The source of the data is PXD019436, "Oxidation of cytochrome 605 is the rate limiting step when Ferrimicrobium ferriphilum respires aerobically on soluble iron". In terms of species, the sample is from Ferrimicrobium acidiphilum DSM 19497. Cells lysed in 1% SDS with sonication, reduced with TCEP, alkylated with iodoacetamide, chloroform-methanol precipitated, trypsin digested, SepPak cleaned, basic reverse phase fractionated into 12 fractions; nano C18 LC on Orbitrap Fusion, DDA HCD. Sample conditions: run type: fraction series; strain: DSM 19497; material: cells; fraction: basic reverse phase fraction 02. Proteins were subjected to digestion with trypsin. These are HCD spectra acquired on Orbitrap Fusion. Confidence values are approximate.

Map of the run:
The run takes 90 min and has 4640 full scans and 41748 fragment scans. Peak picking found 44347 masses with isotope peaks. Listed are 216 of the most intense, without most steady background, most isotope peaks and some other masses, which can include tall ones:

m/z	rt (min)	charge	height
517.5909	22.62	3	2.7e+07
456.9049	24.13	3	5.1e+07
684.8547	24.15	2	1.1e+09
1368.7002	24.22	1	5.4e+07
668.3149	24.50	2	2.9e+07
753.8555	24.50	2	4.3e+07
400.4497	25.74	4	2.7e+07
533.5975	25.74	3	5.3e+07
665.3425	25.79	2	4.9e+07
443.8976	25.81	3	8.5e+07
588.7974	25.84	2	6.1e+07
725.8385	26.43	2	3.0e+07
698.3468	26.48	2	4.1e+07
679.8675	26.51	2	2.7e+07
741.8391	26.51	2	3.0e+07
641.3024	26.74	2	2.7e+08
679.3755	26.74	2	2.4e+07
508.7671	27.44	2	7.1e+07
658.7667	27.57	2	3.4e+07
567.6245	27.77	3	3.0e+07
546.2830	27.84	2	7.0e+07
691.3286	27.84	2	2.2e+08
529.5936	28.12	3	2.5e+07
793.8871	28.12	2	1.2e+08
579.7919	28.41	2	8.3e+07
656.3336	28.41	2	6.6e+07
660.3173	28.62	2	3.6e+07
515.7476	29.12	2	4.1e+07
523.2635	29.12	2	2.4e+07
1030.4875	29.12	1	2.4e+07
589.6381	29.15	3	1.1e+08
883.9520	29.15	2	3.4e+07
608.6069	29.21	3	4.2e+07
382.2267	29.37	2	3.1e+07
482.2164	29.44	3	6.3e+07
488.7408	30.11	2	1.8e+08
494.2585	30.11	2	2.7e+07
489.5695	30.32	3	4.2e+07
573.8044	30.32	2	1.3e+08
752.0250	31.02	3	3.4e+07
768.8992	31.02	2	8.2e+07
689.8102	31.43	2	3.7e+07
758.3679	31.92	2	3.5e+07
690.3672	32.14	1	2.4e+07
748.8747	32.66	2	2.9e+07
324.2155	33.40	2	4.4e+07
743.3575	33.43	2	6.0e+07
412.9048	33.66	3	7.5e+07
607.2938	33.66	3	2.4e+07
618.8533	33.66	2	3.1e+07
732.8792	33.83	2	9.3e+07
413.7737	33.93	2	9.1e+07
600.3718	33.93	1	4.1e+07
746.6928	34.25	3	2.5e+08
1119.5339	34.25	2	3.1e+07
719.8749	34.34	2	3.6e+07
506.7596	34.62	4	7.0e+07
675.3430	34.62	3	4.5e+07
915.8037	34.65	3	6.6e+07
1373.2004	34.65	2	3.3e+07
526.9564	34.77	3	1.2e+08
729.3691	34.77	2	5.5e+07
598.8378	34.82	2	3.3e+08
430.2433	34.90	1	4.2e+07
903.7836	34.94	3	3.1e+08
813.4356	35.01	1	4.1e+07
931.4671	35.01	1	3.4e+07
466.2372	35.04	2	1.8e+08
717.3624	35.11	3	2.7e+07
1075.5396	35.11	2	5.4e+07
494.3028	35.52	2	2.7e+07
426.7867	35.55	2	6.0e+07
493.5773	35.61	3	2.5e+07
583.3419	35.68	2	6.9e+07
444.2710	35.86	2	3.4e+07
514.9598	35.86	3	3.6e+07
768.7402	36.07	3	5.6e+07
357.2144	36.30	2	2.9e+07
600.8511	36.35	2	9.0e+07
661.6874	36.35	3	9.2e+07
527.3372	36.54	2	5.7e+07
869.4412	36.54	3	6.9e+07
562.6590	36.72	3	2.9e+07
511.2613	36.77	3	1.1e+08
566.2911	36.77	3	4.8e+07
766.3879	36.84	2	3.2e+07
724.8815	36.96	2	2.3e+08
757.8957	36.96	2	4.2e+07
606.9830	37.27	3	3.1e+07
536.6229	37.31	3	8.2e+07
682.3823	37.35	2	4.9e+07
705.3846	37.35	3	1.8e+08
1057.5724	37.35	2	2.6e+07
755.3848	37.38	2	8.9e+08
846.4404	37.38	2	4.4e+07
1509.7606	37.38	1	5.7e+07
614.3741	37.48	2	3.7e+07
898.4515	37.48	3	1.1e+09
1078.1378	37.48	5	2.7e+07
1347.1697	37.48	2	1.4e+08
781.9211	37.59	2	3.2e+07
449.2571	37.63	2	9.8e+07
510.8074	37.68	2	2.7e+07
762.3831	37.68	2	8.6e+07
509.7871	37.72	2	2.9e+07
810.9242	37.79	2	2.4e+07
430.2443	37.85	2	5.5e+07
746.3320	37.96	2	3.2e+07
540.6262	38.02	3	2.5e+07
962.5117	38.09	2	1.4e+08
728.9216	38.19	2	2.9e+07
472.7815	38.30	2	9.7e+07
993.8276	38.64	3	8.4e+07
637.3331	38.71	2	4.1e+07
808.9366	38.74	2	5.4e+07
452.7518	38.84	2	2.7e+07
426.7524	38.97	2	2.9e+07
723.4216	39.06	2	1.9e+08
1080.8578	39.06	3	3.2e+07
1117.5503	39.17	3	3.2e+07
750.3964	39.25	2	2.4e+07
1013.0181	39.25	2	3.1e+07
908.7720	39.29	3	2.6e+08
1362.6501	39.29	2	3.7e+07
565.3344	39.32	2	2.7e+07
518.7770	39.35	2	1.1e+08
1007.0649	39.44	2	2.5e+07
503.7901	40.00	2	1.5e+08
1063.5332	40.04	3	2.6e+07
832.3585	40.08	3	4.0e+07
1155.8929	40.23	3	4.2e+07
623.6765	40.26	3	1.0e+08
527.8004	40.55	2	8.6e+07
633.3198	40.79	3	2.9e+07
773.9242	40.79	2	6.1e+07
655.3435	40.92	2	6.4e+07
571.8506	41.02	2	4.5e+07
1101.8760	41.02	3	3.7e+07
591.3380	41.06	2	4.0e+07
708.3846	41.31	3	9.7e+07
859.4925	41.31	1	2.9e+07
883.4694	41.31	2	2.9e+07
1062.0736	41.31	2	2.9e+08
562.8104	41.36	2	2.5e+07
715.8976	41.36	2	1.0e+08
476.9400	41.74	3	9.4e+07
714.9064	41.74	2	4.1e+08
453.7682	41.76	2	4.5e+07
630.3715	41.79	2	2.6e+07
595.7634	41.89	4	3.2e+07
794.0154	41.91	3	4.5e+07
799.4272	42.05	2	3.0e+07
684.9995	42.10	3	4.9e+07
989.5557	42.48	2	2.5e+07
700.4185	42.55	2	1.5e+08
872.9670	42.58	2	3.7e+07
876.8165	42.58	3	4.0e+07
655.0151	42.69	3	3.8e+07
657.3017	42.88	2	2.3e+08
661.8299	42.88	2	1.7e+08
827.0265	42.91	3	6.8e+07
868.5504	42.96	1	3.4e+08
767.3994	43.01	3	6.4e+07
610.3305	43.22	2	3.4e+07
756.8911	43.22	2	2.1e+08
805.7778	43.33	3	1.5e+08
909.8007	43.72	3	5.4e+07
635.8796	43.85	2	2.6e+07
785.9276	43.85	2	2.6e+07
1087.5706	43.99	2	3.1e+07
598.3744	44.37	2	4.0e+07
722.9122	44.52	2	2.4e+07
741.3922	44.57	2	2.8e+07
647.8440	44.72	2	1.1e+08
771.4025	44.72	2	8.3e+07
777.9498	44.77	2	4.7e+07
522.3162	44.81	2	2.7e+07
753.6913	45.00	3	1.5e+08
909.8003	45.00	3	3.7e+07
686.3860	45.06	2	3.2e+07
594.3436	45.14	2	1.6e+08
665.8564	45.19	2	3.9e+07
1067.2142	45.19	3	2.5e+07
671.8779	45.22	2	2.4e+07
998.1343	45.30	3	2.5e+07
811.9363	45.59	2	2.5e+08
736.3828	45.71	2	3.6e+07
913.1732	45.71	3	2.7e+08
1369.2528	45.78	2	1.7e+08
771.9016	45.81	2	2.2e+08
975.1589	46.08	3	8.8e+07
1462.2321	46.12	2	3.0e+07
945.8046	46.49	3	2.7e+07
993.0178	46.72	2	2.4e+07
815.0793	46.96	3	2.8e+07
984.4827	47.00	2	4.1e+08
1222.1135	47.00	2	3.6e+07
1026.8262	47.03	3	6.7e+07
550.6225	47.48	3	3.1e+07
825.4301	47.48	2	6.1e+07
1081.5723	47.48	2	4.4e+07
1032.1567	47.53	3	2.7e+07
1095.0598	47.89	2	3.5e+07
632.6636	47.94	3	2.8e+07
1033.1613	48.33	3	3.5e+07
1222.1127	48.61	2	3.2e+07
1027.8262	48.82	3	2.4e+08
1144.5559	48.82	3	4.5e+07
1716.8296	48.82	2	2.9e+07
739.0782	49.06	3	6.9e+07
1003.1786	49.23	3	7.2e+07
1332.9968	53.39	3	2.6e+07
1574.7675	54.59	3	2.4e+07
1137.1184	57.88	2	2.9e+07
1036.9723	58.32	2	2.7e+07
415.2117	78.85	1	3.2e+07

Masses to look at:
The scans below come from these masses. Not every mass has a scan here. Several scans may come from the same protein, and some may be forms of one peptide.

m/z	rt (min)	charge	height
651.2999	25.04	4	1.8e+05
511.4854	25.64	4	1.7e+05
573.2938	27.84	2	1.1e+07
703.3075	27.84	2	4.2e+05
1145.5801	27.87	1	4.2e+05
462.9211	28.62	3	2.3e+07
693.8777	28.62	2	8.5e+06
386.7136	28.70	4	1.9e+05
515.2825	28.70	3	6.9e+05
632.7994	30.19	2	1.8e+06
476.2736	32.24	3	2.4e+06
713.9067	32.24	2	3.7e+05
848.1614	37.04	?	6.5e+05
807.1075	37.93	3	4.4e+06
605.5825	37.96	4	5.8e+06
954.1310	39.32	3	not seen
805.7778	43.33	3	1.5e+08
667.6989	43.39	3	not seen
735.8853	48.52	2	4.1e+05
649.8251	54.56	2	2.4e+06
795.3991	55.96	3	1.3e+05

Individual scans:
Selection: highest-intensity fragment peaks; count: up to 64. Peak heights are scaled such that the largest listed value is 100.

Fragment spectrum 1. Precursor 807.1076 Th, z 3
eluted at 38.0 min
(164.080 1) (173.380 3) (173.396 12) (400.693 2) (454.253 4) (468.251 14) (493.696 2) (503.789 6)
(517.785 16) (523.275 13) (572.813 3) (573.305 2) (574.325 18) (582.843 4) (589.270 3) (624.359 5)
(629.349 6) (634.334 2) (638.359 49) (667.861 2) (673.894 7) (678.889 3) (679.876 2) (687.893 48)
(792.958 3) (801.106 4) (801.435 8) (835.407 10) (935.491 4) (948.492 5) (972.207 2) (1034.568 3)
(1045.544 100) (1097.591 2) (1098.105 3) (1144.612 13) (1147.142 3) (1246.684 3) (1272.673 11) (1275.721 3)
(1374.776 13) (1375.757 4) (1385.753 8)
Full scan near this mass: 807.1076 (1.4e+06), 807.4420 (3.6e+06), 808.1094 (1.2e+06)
What it could be:
  KPATLETGHVLQVPLFVNQGDR (prob. 90%)
Interpreted peaks:
(164.080 1)[n/a] (173.380 3)[n/a] (173.396 12)[n/a] (400.693 2)[n/a] (454.253 4)[n/a] (468.251 14)[b9^2] (493.696 2)[n/a] (503.789 6)[n/a]
(517.785 16)[b10^2] (523.275 13)[y9^2] (572.813 3)[y10^2] (573.305 2)[n/a] (574.325 18)[b11^2] (582.843 4)[n/a] (589.270 3)[y5] (624.359 5)[n/a]
(629.349 6)[b12-18^2] (634.334 2)[n/a] (638.359 49)[b12^2] (667.861 2)[n/a] (673.894 7)[n/a] (678.889 3)[b13-18^2] (679.876 2)[n/a] (687.893 48)[b13^2]
(792.958 3)[b15^2] (801.106 4)[p-18^3] (801.435 8)[p-17^3] (835.407 10)[y7] (935.491 4)[b9] (948.492 5)[y8] (972.207 2)[n/a] (1034.568 3)[b10]
(1045.544 100)[y9] (1097.591 2)[y20^2] (1098.105 3)[n/a] (1144.612 13)[y10] (1147.142 3)[n/a] (1246.684 3)[n/a] (1272.673 11)[y11] (1275.721 3)[n/a]
(1374.776 13)[b13] (1375.757 4)[n/a] (1385.753 8)[y12]

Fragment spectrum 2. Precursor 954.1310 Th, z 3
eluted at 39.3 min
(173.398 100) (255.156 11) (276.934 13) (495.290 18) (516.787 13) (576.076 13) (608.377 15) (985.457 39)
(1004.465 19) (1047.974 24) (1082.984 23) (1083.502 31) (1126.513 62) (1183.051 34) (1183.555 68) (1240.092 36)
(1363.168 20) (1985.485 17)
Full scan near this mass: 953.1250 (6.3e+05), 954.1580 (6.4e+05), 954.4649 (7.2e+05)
What it could be:
  GPVQLISASGGTDVC(+57.02)TAFLGSSPM(+15.99)HPTR picked at isotope +1 (prob. 55%)
Interpreted peaks:
(173.398 100)[n/a] (255.156 11)[n/a] (276.934 13)[n/a] (495.290 18)[b5] (516.787 13)[n/a] (576.076 13)[n/a] (608.377 15)[b6] (985.457 39)[y9]
(1004.465 19)[n/a] (1047.974 24)[n/a] (1082.984 23)[y21^2] (1083.502 31)[n/a] (1126.513 62)[y22^2] (1183.051 34)[y23^2] (1183.555 68)[y23^2 iso1] (1240.092 36)[n/a]
(1363.168 20)[n/a] (1985.485 17)[n/a]

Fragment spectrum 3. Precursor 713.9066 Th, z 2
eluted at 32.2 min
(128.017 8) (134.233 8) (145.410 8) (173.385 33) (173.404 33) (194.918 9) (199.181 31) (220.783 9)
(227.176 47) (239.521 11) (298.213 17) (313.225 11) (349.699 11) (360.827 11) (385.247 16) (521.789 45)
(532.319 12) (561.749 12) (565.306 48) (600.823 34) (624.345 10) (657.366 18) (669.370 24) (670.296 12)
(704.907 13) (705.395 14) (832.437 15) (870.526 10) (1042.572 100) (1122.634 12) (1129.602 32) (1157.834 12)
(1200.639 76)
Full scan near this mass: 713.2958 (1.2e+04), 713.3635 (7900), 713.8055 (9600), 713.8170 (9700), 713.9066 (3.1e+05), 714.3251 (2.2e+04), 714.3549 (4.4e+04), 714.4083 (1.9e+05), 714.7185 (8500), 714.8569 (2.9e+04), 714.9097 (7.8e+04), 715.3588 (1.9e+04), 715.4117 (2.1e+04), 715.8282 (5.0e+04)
What it could be:
  ILASPIYHNLSAK (prob. 99%)
Interpreted peaks:
(128.017 8)[n/a] (134.233 8)[n/a] (145.410 8)[n/a] (173.385 33)[n/a] (173.404 33)[n/a] (194.918 9)[n/a] (199.181 31)[a2] (220.783 9)[n/a]
(227.176 47)[b2] (239.521 11)[n/a] (298.213 17)[b3] (313.225 11)[n/a] (349.699 11)[n/a] (360.827 11)[n/a] (385.247 16)[b4] (521.789 45)[y9^2]
(532.319 12)[n/a] (561.749 12)[n/a] (565.306 48)[y10^2] (600.823 34)[y11^2] (624.345 10)[n/a] (657.366 18)[y12^2] (669.370 24)[y6] (670.296 12)[n/a]
(704.907 13)[p-18^2] (705.395 14)[p-17^2] (832.437 15)[y7] (870.526 10)[n/a] (1042.572 100)[y9] (1122.634 12)[b10] (1129.602 32)[y10] (1157.834 12)[n/a]
(1200.639 76)[y11]

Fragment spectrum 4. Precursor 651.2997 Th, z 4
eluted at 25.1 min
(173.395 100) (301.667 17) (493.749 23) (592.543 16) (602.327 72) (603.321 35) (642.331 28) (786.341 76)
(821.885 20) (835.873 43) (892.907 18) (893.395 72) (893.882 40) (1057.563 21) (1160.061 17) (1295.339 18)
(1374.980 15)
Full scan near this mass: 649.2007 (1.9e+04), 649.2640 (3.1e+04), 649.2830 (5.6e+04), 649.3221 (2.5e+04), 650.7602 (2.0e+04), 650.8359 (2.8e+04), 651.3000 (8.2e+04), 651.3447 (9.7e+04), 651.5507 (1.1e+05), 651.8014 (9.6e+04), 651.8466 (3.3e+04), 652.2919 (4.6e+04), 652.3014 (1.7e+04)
What it could be:
  GREVTFDQEHAN(+0.98)GEVDQSPTQTR (prob. 50%)
  GREVTFDQ(+0.98)EHANGEVDQSPTQTR (prob. 10%)
Same sequence; the site is what is uncertain.
Interpreted peaks under the best match:
(173.395 100)[n/a] (301.667 17)[y5^2] (493.749 23)[n/a] (592.543 16)[n/a] (602.327 72)[y5] (603.321 35)[n/a] (642.331 28)[n/a] (786.341 76)[b14^2]
(821.885 20)[n/a] (835.873 43)[b15^2] (892.907 18)[n/a] (893.395 72)[b16^2] (893.882 40)[n/a] (1057.563 21)[n/a] (1160.061 17)[n/a] (1295.339 18)[n/a]
(1374.980 15)[n/a]

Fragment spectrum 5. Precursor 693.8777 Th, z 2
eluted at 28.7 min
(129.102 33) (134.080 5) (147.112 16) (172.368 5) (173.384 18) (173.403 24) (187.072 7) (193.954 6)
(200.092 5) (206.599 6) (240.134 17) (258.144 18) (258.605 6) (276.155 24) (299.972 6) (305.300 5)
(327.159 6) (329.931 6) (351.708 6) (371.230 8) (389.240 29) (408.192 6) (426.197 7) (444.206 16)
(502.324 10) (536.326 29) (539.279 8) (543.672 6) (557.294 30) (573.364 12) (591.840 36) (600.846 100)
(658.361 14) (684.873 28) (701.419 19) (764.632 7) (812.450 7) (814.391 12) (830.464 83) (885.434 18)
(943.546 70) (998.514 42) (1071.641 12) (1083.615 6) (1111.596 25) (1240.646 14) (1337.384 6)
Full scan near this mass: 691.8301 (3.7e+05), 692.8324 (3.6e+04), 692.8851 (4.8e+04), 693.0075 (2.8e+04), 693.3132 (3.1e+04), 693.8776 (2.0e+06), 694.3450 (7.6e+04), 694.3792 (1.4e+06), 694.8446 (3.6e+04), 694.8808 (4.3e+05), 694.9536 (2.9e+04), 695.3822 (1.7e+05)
What it could be:
  ADEKIEQAIIEK (prob. 99%)
Interpreted peaks:
(129.102 33)[y1-18] (134.080 5)[n/a] (147.112 16)[y1] (172.368 5)[n/a] (173.384 18)[n/a] (173.403 24)[n/a] (187.072 7)[b2] (193.954 6)[n/a]
(200.092 5)[n/a] (206.599 6)[n/a] (240.134 17)[n/a] (258.144 18)[y2-18] (258.605 6)[n/a] (276.155 24)[y2] (299.972 6)[n/a] (305.300 5)[n/a]
(327.159 6)[n/a] (329.931 6)[n/a] (351.708 6)[n/a] (371.230 8)[y3-18] (389.240 29)[y3] (408.192 6)[n/a] (426.197 7)[b4-18] (444.206 16)[b4]
(502.324 10)[y4] (536.326 29)[y9^2] (539.279 8)[b5-18] (543.672 6)[n/a] (557.294 30)[b5] (573.364 12)[y5] (591.840 36)[y10-18^2] (600.846 100)[y10^2]
(658.361 14)[y11^2] (684.873 28)[p-18^2] (701.419 19)[y6] (764.632 7)[n/a] (812.450 7)[y7-18] (814.391 12)[b7] (830.464 83)[y7] (885.434 18)[b8]
(943.546 70)[y8] (998.514 42)[b9] (1071.641 12)[y9] (1083.615 6)[n/a] (1111.596 25)[b10] (1240.646 14)[b11] (1337.384 6)[n/a]

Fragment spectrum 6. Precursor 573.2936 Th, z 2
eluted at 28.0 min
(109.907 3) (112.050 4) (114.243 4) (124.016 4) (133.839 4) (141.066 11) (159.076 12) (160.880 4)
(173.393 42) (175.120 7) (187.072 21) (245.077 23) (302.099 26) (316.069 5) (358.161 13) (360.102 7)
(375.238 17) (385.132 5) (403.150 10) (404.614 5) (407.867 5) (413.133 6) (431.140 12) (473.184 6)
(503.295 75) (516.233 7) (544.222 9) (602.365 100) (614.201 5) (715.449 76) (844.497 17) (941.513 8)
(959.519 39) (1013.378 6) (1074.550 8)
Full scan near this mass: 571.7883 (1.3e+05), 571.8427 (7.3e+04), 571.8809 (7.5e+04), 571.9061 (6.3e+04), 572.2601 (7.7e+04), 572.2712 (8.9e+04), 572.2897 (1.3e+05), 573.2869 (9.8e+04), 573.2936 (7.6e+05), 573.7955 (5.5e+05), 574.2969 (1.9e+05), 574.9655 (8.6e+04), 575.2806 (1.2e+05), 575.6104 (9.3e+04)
What it could be:
  ADDELVQTVR (prob. 99%)
Interpreted peaks:
(109.907 3)[n/a] (112.050 4)[n/a] (114.243 4)[n/a] (124.016 4)[n/a] (133.839 4)[n/a] (141.066 11)[n/a] (159.076 12)[a2] (160.880 4)[n/a]
(173.393 42)[n/a] (175.120 7)[y1] (187.072 21)[b2] (245.077 23)[internal-DE] (302.099 26)[b3] (316.069 5)[n/a] (358.161 13)[internal-DEL] (360.102 7)[internal-DDE]
(375.238 17)[y3] (385.132 5)[n/a] (403.150 10)[a4] (404.614 5)[n/a] (407.867 5)[n/a] (413.133 6)[b4-18] (431.140 12)[b4] (473.184 6)[n/a]
(503.295 75)[y4] (516.233 7)[a5] (544.222 9)[b5] (602.365 100)[y5] (614.201 5)[n/a] (715.449 76)[y6] (844.497 17)[y7] (941.513 8)[y8-18]
(959.519 39)[y8] (1013.378 6)[n/a] (1074.550 8)[y9]

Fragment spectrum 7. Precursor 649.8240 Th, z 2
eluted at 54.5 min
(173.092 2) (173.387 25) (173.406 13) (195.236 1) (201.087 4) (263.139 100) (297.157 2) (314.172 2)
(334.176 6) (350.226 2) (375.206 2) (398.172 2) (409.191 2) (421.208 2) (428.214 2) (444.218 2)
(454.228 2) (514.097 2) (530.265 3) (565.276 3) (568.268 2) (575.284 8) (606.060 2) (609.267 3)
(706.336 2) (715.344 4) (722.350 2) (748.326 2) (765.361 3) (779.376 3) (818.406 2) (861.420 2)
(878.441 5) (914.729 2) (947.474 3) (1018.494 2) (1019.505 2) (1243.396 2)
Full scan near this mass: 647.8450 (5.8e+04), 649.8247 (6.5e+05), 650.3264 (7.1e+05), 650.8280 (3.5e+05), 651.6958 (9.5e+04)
What it could be:
  AEINFFGVSAPF (prob. 99%)
Interpreted peaks:
(173.092 2)[a2] (173.387 25)[n/a] (173.406 13)[n/a] (195.236 1)[n/a] (201.087 4)[b2] (263.139 100)[y2] (297.157 2)[n/a] (314.172 2)[b3]
(334.176 6)[y3] (350.226 2)[n/a] (375.206 2)[internal-INF] (398.172 2)[n/a] (409.191 2)[n/a] (421.208 2)[y4] (428.214 2)[b4] (444.218 2)[n/a]
(454.228 2)[n/a] (514.097 2)[n/a] (530.265 3)[n/a] (565.276 3)[n/a] (568.268 2)[n/a] (575.284 8)[b5] (606.060 2)[n/a] (609.267 3)[n/a]
(706.336 2)[n/a] (715.344 4)[n/a] (722.350 2)[b6] (748.326 2)[n/a] (765.361 3)[n/a] (779.376 3)[b7] (818.406 2)[n/a] (861.420 2)[b8-17]
(878.441 5)[b8] (914.729 2)[n/a] (947.474 3)[n/a] (1018.494 2)[b10-18] (1019.505 2)[b10-18 iso1] (1243.396 2)[n/a]

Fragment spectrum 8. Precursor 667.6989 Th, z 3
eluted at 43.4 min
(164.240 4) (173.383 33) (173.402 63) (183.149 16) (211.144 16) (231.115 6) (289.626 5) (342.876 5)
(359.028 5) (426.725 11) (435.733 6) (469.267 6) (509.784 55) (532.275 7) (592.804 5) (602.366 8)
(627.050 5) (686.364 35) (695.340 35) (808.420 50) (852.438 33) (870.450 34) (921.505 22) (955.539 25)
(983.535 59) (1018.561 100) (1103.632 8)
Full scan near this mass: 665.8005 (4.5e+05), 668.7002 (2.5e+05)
What it could be:
  FIRPGDPSIPLLYEVER (prob. 90%)
Interpreted peaks:
(164.240 4)[n/a] (173.383 33)[n/a] (173.402 63)[n/a] (183.149 16)[internal-IP-28] (211.144 16)[internal-IP] (231.115 6)[n/a] (289.626 5)[n/a] (342.876 5)[n/a]
(359.028 5)[n/a] (426.725 11)[b8-18^2] (435.733 6)[b8^2] (469.267 6)[n/a] (509.784 55)[y8^2] (532.275 7)[y4] (592.804 5)[n/a] (602.366 8)[n/a]
(627.050 5)[n/a] (686.364 35)[b6] (695.340 35)[y5] (808.420 50)[y6] (852.438 33)[b8-18] (870.450 34)[b8] (921.505 22)[y7] (955.539 25)[a9]
(983.535 59)[b9] (1018.561 100)[y8] (1103.632 8)[n/a]

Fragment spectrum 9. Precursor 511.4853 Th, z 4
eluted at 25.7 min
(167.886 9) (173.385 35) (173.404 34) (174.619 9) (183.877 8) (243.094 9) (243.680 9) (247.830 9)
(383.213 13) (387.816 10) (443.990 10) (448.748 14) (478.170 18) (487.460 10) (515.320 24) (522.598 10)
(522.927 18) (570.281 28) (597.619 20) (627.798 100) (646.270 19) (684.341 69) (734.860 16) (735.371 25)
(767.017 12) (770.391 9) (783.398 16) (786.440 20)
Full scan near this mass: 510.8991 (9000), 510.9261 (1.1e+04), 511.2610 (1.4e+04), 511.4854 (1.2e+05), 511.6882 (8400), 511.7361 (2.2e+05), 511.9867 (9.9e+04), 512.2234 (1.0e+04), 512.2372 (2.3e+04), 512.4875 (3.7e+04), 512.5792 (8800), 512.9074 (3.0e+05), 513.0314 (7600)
What it could be:
  SM(+15.99)QDPTLDDEIRQDHAR (prob. 90%)
Interpreted peaks:
(167.886 9)[n/a] (173.385 35)[n/a] (173.404 34)[n/a] (174.619 9)[n/a] (183.877 8)[n/a] (243.094 9)[n/a] (243.680 9)[n/a] (247.830 9)[n/a]
(383.213 13)[y3] (387.816 10)[n/a] (443.990 10)[n/a] (448.748 14)[n/a] (478.170 18)[b4] (487.460 10)[n/a] (515.320 24)[n/a] (522.598 10)[y13^3]
(522.927 18)[y13^3 iso1] (570.281 28)[y9^2] (597.619 20)[n/a] (627.798 100)[y10^2] (646.270 19)[n/a] (684.341 69)[y11^2] (734.860 16)[y12^2] (735.371 25)[n/a]
(767.017 12)[n/a] (770.391 9)[n/a] (783.398 16)[y13^2] (786.440 20)[n/a]

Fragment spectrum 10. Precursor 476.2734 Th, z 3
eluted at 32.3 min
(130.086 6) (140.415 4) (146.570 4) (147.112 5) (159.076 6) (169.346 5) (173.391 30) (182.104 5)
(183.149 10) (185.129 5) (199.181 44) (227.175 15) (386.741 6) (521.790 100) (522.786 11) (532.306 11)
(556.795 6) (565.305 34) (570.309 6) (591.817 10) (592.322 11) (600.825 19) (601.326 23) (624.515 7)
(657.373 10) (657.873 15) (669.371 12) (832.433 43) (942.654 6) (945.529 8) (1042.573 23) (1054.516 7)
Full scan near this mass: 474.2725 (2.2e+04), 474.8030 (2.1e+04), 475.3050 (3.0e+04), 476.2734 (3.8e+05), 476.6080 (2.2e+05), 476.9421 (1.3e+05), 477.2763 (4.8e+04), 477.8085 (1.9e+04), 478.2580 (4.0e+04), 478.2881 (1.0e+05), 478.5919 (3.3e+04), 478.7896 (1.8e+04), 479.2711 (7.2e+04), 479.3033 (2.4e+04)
Same neutral mass as scan 3, at another charge and at about the same time. The peaks in common include that scan's b2, y6, y7, y9, y9^2, y10^2, y11^2 and y12^2.
What it could be:
  ILASPIYHNLSAK (prob. 99%)
Interpreted peaks:
(130.086 6)[y1-17] (140.415 4)[n/a] (146.570 4)[n/a] (147.112 5)[y1] (159.076 6)[internal-AS] (169.346 5)[n/a] (173.391 30)[n/a] (182.104 5)[n/a]
(183.149 10)[n/a] (185.129 5)[internal-LA] (199.181 44)[a2] (227.175 15)[b2] (386.741 6)[n/a] (521.790 100)[y9^2] (522.786 11)[n/a] (532.306 11)[y5]
(556.795 6)[y10-17^2] (565.305 34)[y10^2] (570.309 6)[n/a] (591.817 10)[y11-18^2] (592.322 11)[y11-18^2 iso1] (600.825 19)[y11^2] (601.326 23)[y11^2 iso1] (624.515 7)[n/a]
(657.373 10)[y12^2] (657.873 15)[y12^2 iso1] (669.371 12)[y6] (832.433 43)[y7] (942.654 6)[n/a] (945.529 8)[y8] (1042.573 23)[y9] (1054.516 7)[n/a]

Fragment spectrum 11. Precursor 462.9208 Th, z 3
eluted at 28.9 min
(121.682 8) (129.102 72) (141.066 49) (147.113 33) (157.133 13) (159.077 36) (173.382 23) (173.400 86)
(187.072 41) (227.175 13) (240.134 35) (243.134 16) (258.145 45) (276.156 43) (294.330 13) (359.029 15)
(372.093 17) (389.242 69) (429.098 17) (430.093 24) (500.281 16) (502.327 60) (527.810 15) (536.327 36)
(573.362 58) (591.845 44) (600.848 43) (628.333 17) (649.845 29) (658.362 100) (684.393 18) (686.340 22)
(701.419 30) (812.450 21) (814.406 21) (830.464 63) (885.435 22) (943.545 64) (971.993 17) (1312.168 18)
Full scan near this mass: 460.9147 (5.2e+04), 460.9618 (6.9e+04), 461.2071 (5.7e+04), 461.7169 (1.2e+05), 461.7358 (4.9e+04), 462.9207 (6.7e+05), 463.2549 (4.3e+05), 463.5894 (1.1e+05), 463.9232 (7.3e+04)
Same neutral mass as scan 5, at another charge and at about the same time. The peaks in common include that scan's y4, y5, y6, y7, y8, y9^2, y10^2 and y11^2.
What it could be:
  ADEKIEQAIIEK (prob. 99%)
Interpreted peaks:
(121.682 8)[n/a] (129.102 72)[y1-18] (141.066 49)[n/a] (147.113 33)[y1] (157.133 13)[n/a] (159.077 36)[a2] (173.382 23)[n/a] (173.400 86)[n/a]
(187.072 41)[b2] (227.175 13)[internal-II] (240.134 35)[n/a] (243.134 16)[internal-IE] (258.145 45)[y2-18] (276.156 43)[y2] (294.330 13)[n/a] (359.029 15)[n/a]
(372.093 17)[n/a] (389.242 69)[y3] (429.098 17)[n/a] (430.093 24)[n/a] (500.281 16)[n/a] (502.327 60)[y4] (527.810 15)[y9-17^2] (536.327 36)[y9^2]
(573.362 58)[y5] (591.845 44)[y10-18^2] (600.848 43)[y10^2] (628.333 17)[n/a] (649.845 29)[y11-17^2] (658.362 100)[y11^2] (684.393 18)[y6-17] (686.340 22)[b6]
(701.419 30)[y6] (812.450 21)[y7-18] (814.406 21)[b7] (830.464 63)[y7] (885.435 22)[b8] (943.545 64)[y8] (971.993 17)[n/a] (1312.168 18)[n/a]

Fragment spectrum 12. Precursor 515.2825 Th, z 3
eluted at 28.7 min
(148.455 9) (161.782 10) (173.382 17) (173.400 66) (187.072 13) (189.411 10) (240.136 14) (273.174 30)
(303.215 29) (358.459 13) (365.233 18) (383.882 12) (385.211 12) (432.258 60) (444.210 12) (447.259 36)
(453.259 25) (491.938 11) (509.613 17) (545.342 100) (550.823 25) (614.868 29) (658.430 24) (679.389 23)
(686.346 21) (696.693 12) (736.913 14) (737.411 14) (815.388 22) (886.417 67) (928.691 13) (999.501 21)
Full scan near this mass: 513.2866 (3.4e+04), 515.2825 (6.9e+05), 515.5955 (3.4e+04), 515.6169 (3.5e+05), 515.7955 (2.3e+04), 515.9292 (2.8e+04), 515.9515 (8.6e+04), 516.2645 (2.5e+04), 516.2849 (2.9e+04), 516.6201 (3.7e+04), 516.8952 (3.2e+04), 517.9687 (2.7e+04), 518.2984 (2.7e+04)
Compared with scan 5, the neutral mass is about 157.08 Da heavier. The peaks in common include that scan's b2 and b4. Moved by the same mass, divided by the ion's charge: scan 5's y9^2 to 614.868 (y10^2 here), y10^2 to 679.389 (y11^2 here).
What it could be:
  ADEKIEQ(+0.98)AIIEKR (prob. 98%)
Interpreted peaks:
(148.455 9)[n/a] (161.782 10)[n/a] (173.382 17)[n/a] (173.400 66)[n/a] (187.072 13)[b2] (189.411 10)[n/a] (240.136 14)[n/a] (273.174 30)[y4^2]
(303.215 29)[y2] (358.459 13)[n/a] (365.233 18)[y6^2] (383.882 12)[n/a] (385.211 12)[n/a] (432.258 60)[y3] (444.210 12)[b4] (447.259 36)[n/a]
(453.259 25)[y11^3] (491.938 11)[n/a] (509.613 17)[p-17^3] (545.342 100)[y4] (550.823 25)[y9^2] (614.868 29)[y10^2] (658.430 24)[y5] (679.389 23)[y11^2]
(686.346 21)[n/a] (696.693 12)[n/a] (736.913 14)[n/a] (737.411 14)[n/a] (815.388 22)[b7] (886.417 67)[b8] (928.691 13)[n/a] (999.501 21)[b9]

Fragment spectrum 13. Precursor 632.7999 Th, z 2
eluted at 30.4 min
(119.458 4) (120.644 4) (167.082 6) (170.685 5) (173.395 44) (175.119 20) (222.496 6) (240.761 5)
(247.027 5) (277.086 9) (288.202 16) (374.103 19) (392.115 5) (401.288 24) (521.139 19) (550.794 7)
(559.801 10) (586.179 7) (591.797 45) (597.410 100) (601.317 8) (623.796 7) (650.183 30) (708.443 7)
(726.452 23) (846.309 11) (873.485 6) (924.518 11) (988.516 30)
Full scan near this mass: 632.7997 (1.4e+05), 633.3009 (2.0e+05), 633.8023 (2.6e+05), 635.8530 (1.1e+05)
What it could be:
  EM(+15.99)DM(+15.99)EPVLIR (prob. 99%)
Interpreted peaks:
(119.458 4)[n/a] (120.644 4)[n/a] (167.082 6)[n/a] (170.685 5)[n/a] (173.395 44)[n/a] (175.119 20)[y1] (222.496 6)[n/a] (240.761 5)[n/a]
(247.027 5)[n/a] (277.086 9)[b2] (288.202 16)[y2] (374.103 19)[b3-18] (392.115 5)[b3] (401.288 24)[y3] (521.139 19)[b4-18] (550.794 7)[n/a]
(559.801 10)[n/a] (586.179 7)[n/a] (591.797 45)[n/a] (597.410 100)[y5] (601.317 8)[n/a] (623.796 7)[p-18^2] (650.183 30)[b5-18] (708.443 7)[y6-18]
(726.452 23)[y6] (846.309 11)[b7-18] (873.485 6)[y7] (924.518 11)[y8-64] (988.516 30)[y8]

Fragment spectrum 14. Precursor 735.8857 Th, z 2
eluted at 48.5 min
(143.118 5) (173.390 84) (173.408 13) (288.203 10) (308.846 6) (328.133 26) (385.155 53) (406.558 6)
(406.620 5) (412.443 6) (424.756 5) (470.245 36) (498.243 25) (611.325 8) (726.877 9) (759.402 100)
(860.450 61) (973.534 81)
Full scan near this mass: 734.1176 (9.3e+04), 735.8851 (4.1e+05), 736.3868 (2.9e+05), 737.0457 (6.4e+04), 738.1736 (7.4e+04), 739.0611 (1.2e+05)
What it could be:
  C(+39.99)LAGILTPSTGEIR (prob. 40%)
Interpreted peaks:
(143.118 5)[n/a] (173.390 84)[n/a] (173.408 13)[n/a] (288.203 10)[y2] (308.846 6)[n/a] (328.133 26)[b3] (385.155 53)[b4] (406.558 6)[n/a]
(406.620 5)[n/a] (412.443 6)[n/a] (424.756 5)[n/a] (470.245 36)[a5] (498.243 25)[b5] (611.325 8)[b6] (726.877 9)[p-18^2] (759.402 100)[y7]
(860.450 61)[y8] (973.534 81)[y9]

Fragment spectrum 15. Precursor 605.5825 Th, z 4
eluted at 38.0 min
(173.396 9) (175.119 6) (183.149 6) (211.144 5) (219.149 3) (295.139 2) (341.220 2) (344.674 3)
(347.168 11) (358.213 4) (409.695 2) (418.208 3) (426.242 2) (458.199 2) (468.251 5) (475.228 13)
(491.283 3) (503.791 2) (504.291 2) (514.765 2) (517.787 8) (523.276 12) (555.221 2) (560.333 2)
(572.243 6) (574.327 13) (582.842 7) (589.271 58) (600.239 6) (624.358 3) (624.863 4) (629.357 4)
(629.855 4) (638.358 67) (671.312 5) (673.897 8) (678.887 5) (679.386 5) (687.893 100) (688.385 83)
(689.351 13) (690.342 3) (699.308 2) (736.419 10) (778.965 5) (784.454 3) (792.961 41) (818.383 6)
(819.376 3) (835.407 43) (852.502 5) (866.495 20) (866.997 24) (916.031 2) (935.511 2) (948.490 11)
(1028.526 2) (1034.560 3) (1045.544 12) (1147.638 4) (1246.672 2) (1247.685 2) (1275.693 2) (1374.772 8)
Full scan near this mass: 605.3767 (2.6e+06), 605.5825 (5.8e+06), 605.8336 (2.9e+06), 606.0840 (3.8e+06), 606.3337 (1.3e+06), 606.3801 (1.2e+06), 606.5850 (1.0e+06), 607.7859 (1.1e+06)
The same neutral mass as scan 1, at another charge and at about the same time. Recurring here: that scan's b13, b13^2, b15^2, y5, y7, y8, y9 and y9^2.
What it could be:
  KPATLETGHVLQVPLFVNQGDR (prob. 99%)
Interpreted peaks:
(173.396 9)[n/a] (175.119 6)[y1] (183.149 6)[internal-PL-28] (211.144 5)[internal-PL] (219.149 3)[n/a] (295.139 2)[y5^2] (341.220 2)[internal-VLQ] (344.674 3)[y6^2]
(347.168 11)[y3] (358.213 4)[internal-PLF] (409.695 2)[y7-17^2] (418.208 3)[y7^2] (426.242 2)[n/a] (458.199 2)[y4-17] (468.251 5)[b9^2] (475.228 13)[y4]
(491.283 3)[b14^3] (503.791 2)[n/a] (504.291 2)[n/a] (514.765 2)[y9-17^2] (517.787 8)[b10^2] (523.276 12)[y9^2] (555.221 2)[n/a] (560.333 2)[n/a]
(572.243 6)[y5-17] (574.327 13)[b11^2] (582.842 7)[n/a] (589.271 58)[y5] (600.239 6)[n/a] (624.358 3)[n/a] (624.863 4)[n/a] (629.357 4)[b12-18^2]
(629.855 4)[b12-18^2 iso1] (638.358 67)[b12^2] (671.312 5)[y6-17] (673.897 8)[n/a] (678.887 5)[b13-18^2] (679.386 5)[b13-17^2] (687.893 100)[b13^2] (688.385 83)[n/a]
(689.351 13)[n/a] (690.342 3)[n/a] (699.308 2)[n/a] (736.419 10)[b14^2] (778.965 5)[n/a] (784.454 3)[b15-17^2] (792.961 41)[b15^2] (818.383 6)[y7-17]
(819.376 3)[n/a] (835.407 43)[y7] (852.502 5)[n/a] (866.495 20)[b16^2] (866.997 24)[b16^2 iso1] (916.031 2)[b17^2] (935.511 2)[n/a] (948.490 11)[y8]
(1028.526 2)[y9-17] (1034.560 3)[b10] (1045.544 12)[y9] (1147.638 4)[n/a] (1246.672 2)[n/a] (1247.685 2)[n/a] (1275.693 2)[n/a] (1374.772 8)[b13]

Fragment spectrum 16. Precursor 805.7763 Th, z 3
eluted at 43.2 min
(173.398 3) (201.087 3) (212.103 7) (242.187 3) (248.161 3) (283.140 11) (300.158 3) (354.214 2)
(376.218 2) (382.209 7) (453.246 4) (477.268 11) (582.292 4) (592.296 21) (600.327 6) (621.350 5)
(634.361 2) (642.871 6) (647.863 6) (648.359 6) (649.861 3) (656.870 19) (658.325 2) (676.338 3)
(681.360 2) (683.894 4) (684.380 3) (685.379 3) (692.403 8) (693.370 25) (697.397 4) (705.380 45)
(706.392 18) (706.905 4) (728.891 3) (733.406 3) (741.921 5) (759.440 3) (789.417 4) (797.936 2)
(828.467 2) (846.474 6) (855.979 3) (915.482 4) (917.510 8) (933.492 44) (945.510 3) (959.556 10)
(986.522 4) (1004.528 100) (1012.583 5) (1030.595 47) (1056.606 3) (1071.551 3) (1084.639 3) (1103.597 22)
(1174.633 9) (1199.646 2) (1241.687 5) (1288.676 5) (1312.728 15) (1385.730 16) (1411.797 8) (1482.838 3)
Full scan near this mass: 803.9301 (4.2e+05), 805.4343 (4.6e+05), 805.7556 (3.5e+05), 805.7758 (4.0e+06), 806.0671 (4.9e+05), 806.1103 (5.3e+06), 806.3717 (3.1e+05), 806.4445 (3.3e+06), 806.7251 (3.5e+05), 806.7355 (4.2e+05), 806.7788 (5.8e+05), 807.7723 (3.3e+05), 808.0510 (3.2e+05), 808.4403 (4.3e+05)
What it could be:
  QRVFGGQVAGQALVAAGRTVSADR picked at isotope +1 (prob. 35%)
Interpreted peaks:
(173.398 3)[n/a] (201.087 3)[n/a] (212.103 7)[n/a] (242.187 3)[n/a] (248.161 3)[n/a] (283.140 11)[n/a] (300.158 3)[n/a] (354.214 2)[n/a]
(376.218 2)[n/a] (382.209 7)[n/a] (453.246 4)[n/a] (477.268 11)[n/a] (582.292 4)[n/a] (592.296 21)[n/a] (600.327 6)[b12^2] (621.350 5)[n/a]
(634.361 2)[n/a] (642.871 6)[n/a] (647.863 6)[b13-18^2] (648.359 6)[b13-17^2] (649.861 3)[n/a] (656.870 19)[b13^2] (658.325 2)[n/a] (676.338 3)[n/a]
(681.360 2)[n/a] (683.894 4)[n/a] (684.380 3)[n/a] (685.379 3)[n/a] (692.403 8)[n/a] (693.370 25)[n/a] (697.397 4)[b14-18^2] (705.380 45)[n/a]
(706.392 18)[n/a] (706.905 4)[n/a] (728.891 3)[n/a] (733.406 3)[b15-17^2] (741.921 5)[b15^2] (759.440 3)[n/a] (789.417 4)[n/a] (797.936 2)[n/a]
(828.467 2)[n/a] (846.474 6)[n/a] (855.979 3)[n/a] (915.482 4)[y9-17] (917.510 8)[n/a] (933.492 44)[n/a] (945.510 3)[n/a] (959.556 10)[n/a]
(986.522 4)[y10-17] (1004.528 100)[n/a] (1012.583 5)[n/a] (1030.595 47)[n/a] (1056.606 3)[n/a] (1071.551 3)[n/a] (1084.639 3)[n/a] (1103.597 22)[n/a]
(1174.633 9)[n/a] (1199.646 2)[b12] (1241.687 5)[n/a] (1288.676 5)[n/a] (1312.728 15)[b13] (1385.730 16)[n/a] (1411.797 8)[b14] (1482.838 3)[b15]

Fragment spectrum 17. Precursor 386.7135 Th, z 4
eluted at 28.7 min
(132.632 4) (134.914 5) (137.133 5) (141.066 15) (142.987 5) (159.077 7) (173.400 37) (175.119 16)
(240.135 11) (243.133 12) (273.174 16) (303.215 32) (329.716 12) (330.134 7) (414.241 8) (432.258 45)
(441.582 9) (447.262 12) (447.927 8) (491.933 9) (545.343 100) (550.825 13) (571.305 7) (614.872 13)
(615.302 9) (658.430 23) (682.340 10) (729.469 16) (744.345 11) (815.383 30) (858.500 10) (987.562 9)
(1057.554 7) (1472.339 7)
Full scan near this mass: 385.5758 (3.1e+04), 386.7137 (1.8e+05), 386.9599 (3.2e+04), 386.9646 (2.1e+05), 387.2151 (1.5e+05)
The same neutral mass as scan 12, at another charge and at about the same time. Recurring here: that scan's b7, y2, y3, y4, y4^2, y5, y9^2 and y10^2.
What it could be:
  ADEKIEQ(+0.98)AIIEKR (prob. 98%)
Interpreted peaks:
(132.632 4)[n/a] (134.914 5)[n/a] (137.133 5)[n/a] (141.066 15)[n/a] (142.987 5)[n/a] (159.077 7)[a2] (173.400 37)[n/a] (175.119 16)[y1]
(240.135 11)[n/a] (243.133 12)[internal-IE] (273.174 16)[y4^2] (303.215 32)[y2] (329.716 12)[y5^2] (330.134 7)[internal-EQ(+0.98)A] (414.241 8)[y3-18] (432.258 45)[y3]
(441.582 9)[n/a] (447.262 12)[n/a] (447.927 8)[n/a] (491.933 9)[n/a] (545.343 100)[y4] (550.825 13)[y9^2] (571.305 7)[n/a] (614.872 13)[y10^2]
(615.302 9)[n/a] (658.430 23)[y5] (682.340 10)[n/a] (729.469 16)[y6] (744.345 11)[n/a] (815.383 30)[b7] (858.500 10)[y7] (987.562 9)[y8]
(1057.554 7)[n/a] (1472.339 7)[n/a]

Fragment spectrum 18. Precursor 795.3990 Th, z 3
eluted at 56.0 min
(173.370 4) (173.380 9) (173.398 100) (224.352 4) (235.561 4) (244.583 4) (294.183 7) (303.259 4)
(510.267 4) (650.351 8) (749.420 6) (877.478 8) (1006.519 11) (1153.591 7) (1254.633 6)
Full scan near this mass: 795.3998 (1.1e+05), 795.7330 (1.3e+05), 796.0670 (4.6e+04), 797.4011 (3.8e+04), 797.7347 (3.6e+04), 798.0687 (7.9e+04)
What it could be:
  VQNVMQTSIETFEQVDQLFK (prob. 90%)
Interpreted peaks:
(173.370 4)[n/a] (173.380 9)[n/a] (173.398 100)[n/a] (224.352 4)[n/a] (235.561 4)[n/a] (244.583 4)[n/a] (294.183 7)[y2] (303.259 4)[n/a]
(510.267 4)[n/a] (650.351 8)[y5] (749.420 6)[y6] (877.478 8)[y7] (1006.519 11)[y8] (1153.591 7)[y9] (1254.633 6)[y10]

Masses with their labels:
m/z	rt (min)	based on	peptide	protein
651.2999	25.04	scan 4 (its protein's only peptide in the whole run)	GREVTFDQEHAN(+0.98)GEVDQSPTQTR (only a guess)	DSBA-like thioredoxin domain protein (A0A0D8FX86), if the peptide is right (rests on one peptide)
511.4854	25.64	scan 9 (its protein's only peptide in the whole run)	SM(+15.99)QDPTLDDEIRQDHAR	DSBA-like thioredoxin domain protein (A0A0D8FX86) (rests on one peptide)
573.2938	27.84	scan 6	ADDELVQTVR	acsA3
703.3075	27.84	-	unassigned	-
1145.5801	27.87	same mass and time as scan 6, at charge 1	ADDELVQTVR	acsA3
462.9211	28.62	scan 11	ADEKIEQAIIEK	efp
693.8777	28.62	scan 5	ADEKIEQAIIEK	efp
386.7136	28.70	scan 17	ADEKIEQ(+0.98)AIIEKR	efp
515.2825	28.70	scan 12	ADEKIEQ(+0.98)AIIEKR	efp
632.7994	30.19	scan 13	EM(+15.99)DM(+15.99)EPVLIR	tagH
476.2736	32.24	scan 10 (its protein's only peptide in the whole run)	ILASPIYHNLSAK	Anion-transporting ATPase (A0A0D8FVU0) (rests on one peptide)
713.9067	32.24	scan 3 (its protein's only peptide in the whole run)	ILASPIYHNLSAK	Anion-transporting ATPase (A0A0D8FVU0) (rests on one peptide)
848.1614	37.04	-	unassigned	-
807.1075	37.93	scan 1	KPATLETGHVLQVPLFVNQGDR	efp
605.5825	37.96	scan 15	KPATLETGHVLQVPLFVNQGDR	efp
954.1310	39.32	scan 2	GPVQLISASGGTDVC(+57.02)TAFLGSSPM(+15.99)HPTR picked at isotope +1 (uncertain)	acsA3, if the peptide is right
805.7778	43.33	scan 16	QRVFGGQVAGQALVAAGRTVSADR picked at isotope +1 (only a guess)	tesB, if the peptide is right
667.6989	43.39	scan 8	FIRPGDPSIPLLYEVER	tesB
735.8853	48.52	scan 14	C(+39.99)LAGILTPSTGEIR (only a guess)	tagH, if the peptide is right
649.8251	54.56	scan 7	AEINFFGVSAPF	acsA3
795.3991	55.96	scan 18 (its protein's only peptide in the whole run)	VQNVMQTSIETFEQVDQLFK	dnaA1 (rests on one peptide)

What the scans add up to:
- Scans 1, 5, 11, 12, 15 and 17: 3 peptides of Elongation factor P (efp, A0A0D8FR86). These scans cover residues 59-71 and 153-174 of its 188 residues.
- Scans 6 and 7: 2 peptides of Acetyl-coenzyme A synthetase (acsA3, A0A0D8FSF9). These scans cover residues 349-360 and 568-577 of its 648 residues. Scan 2 may belong here too.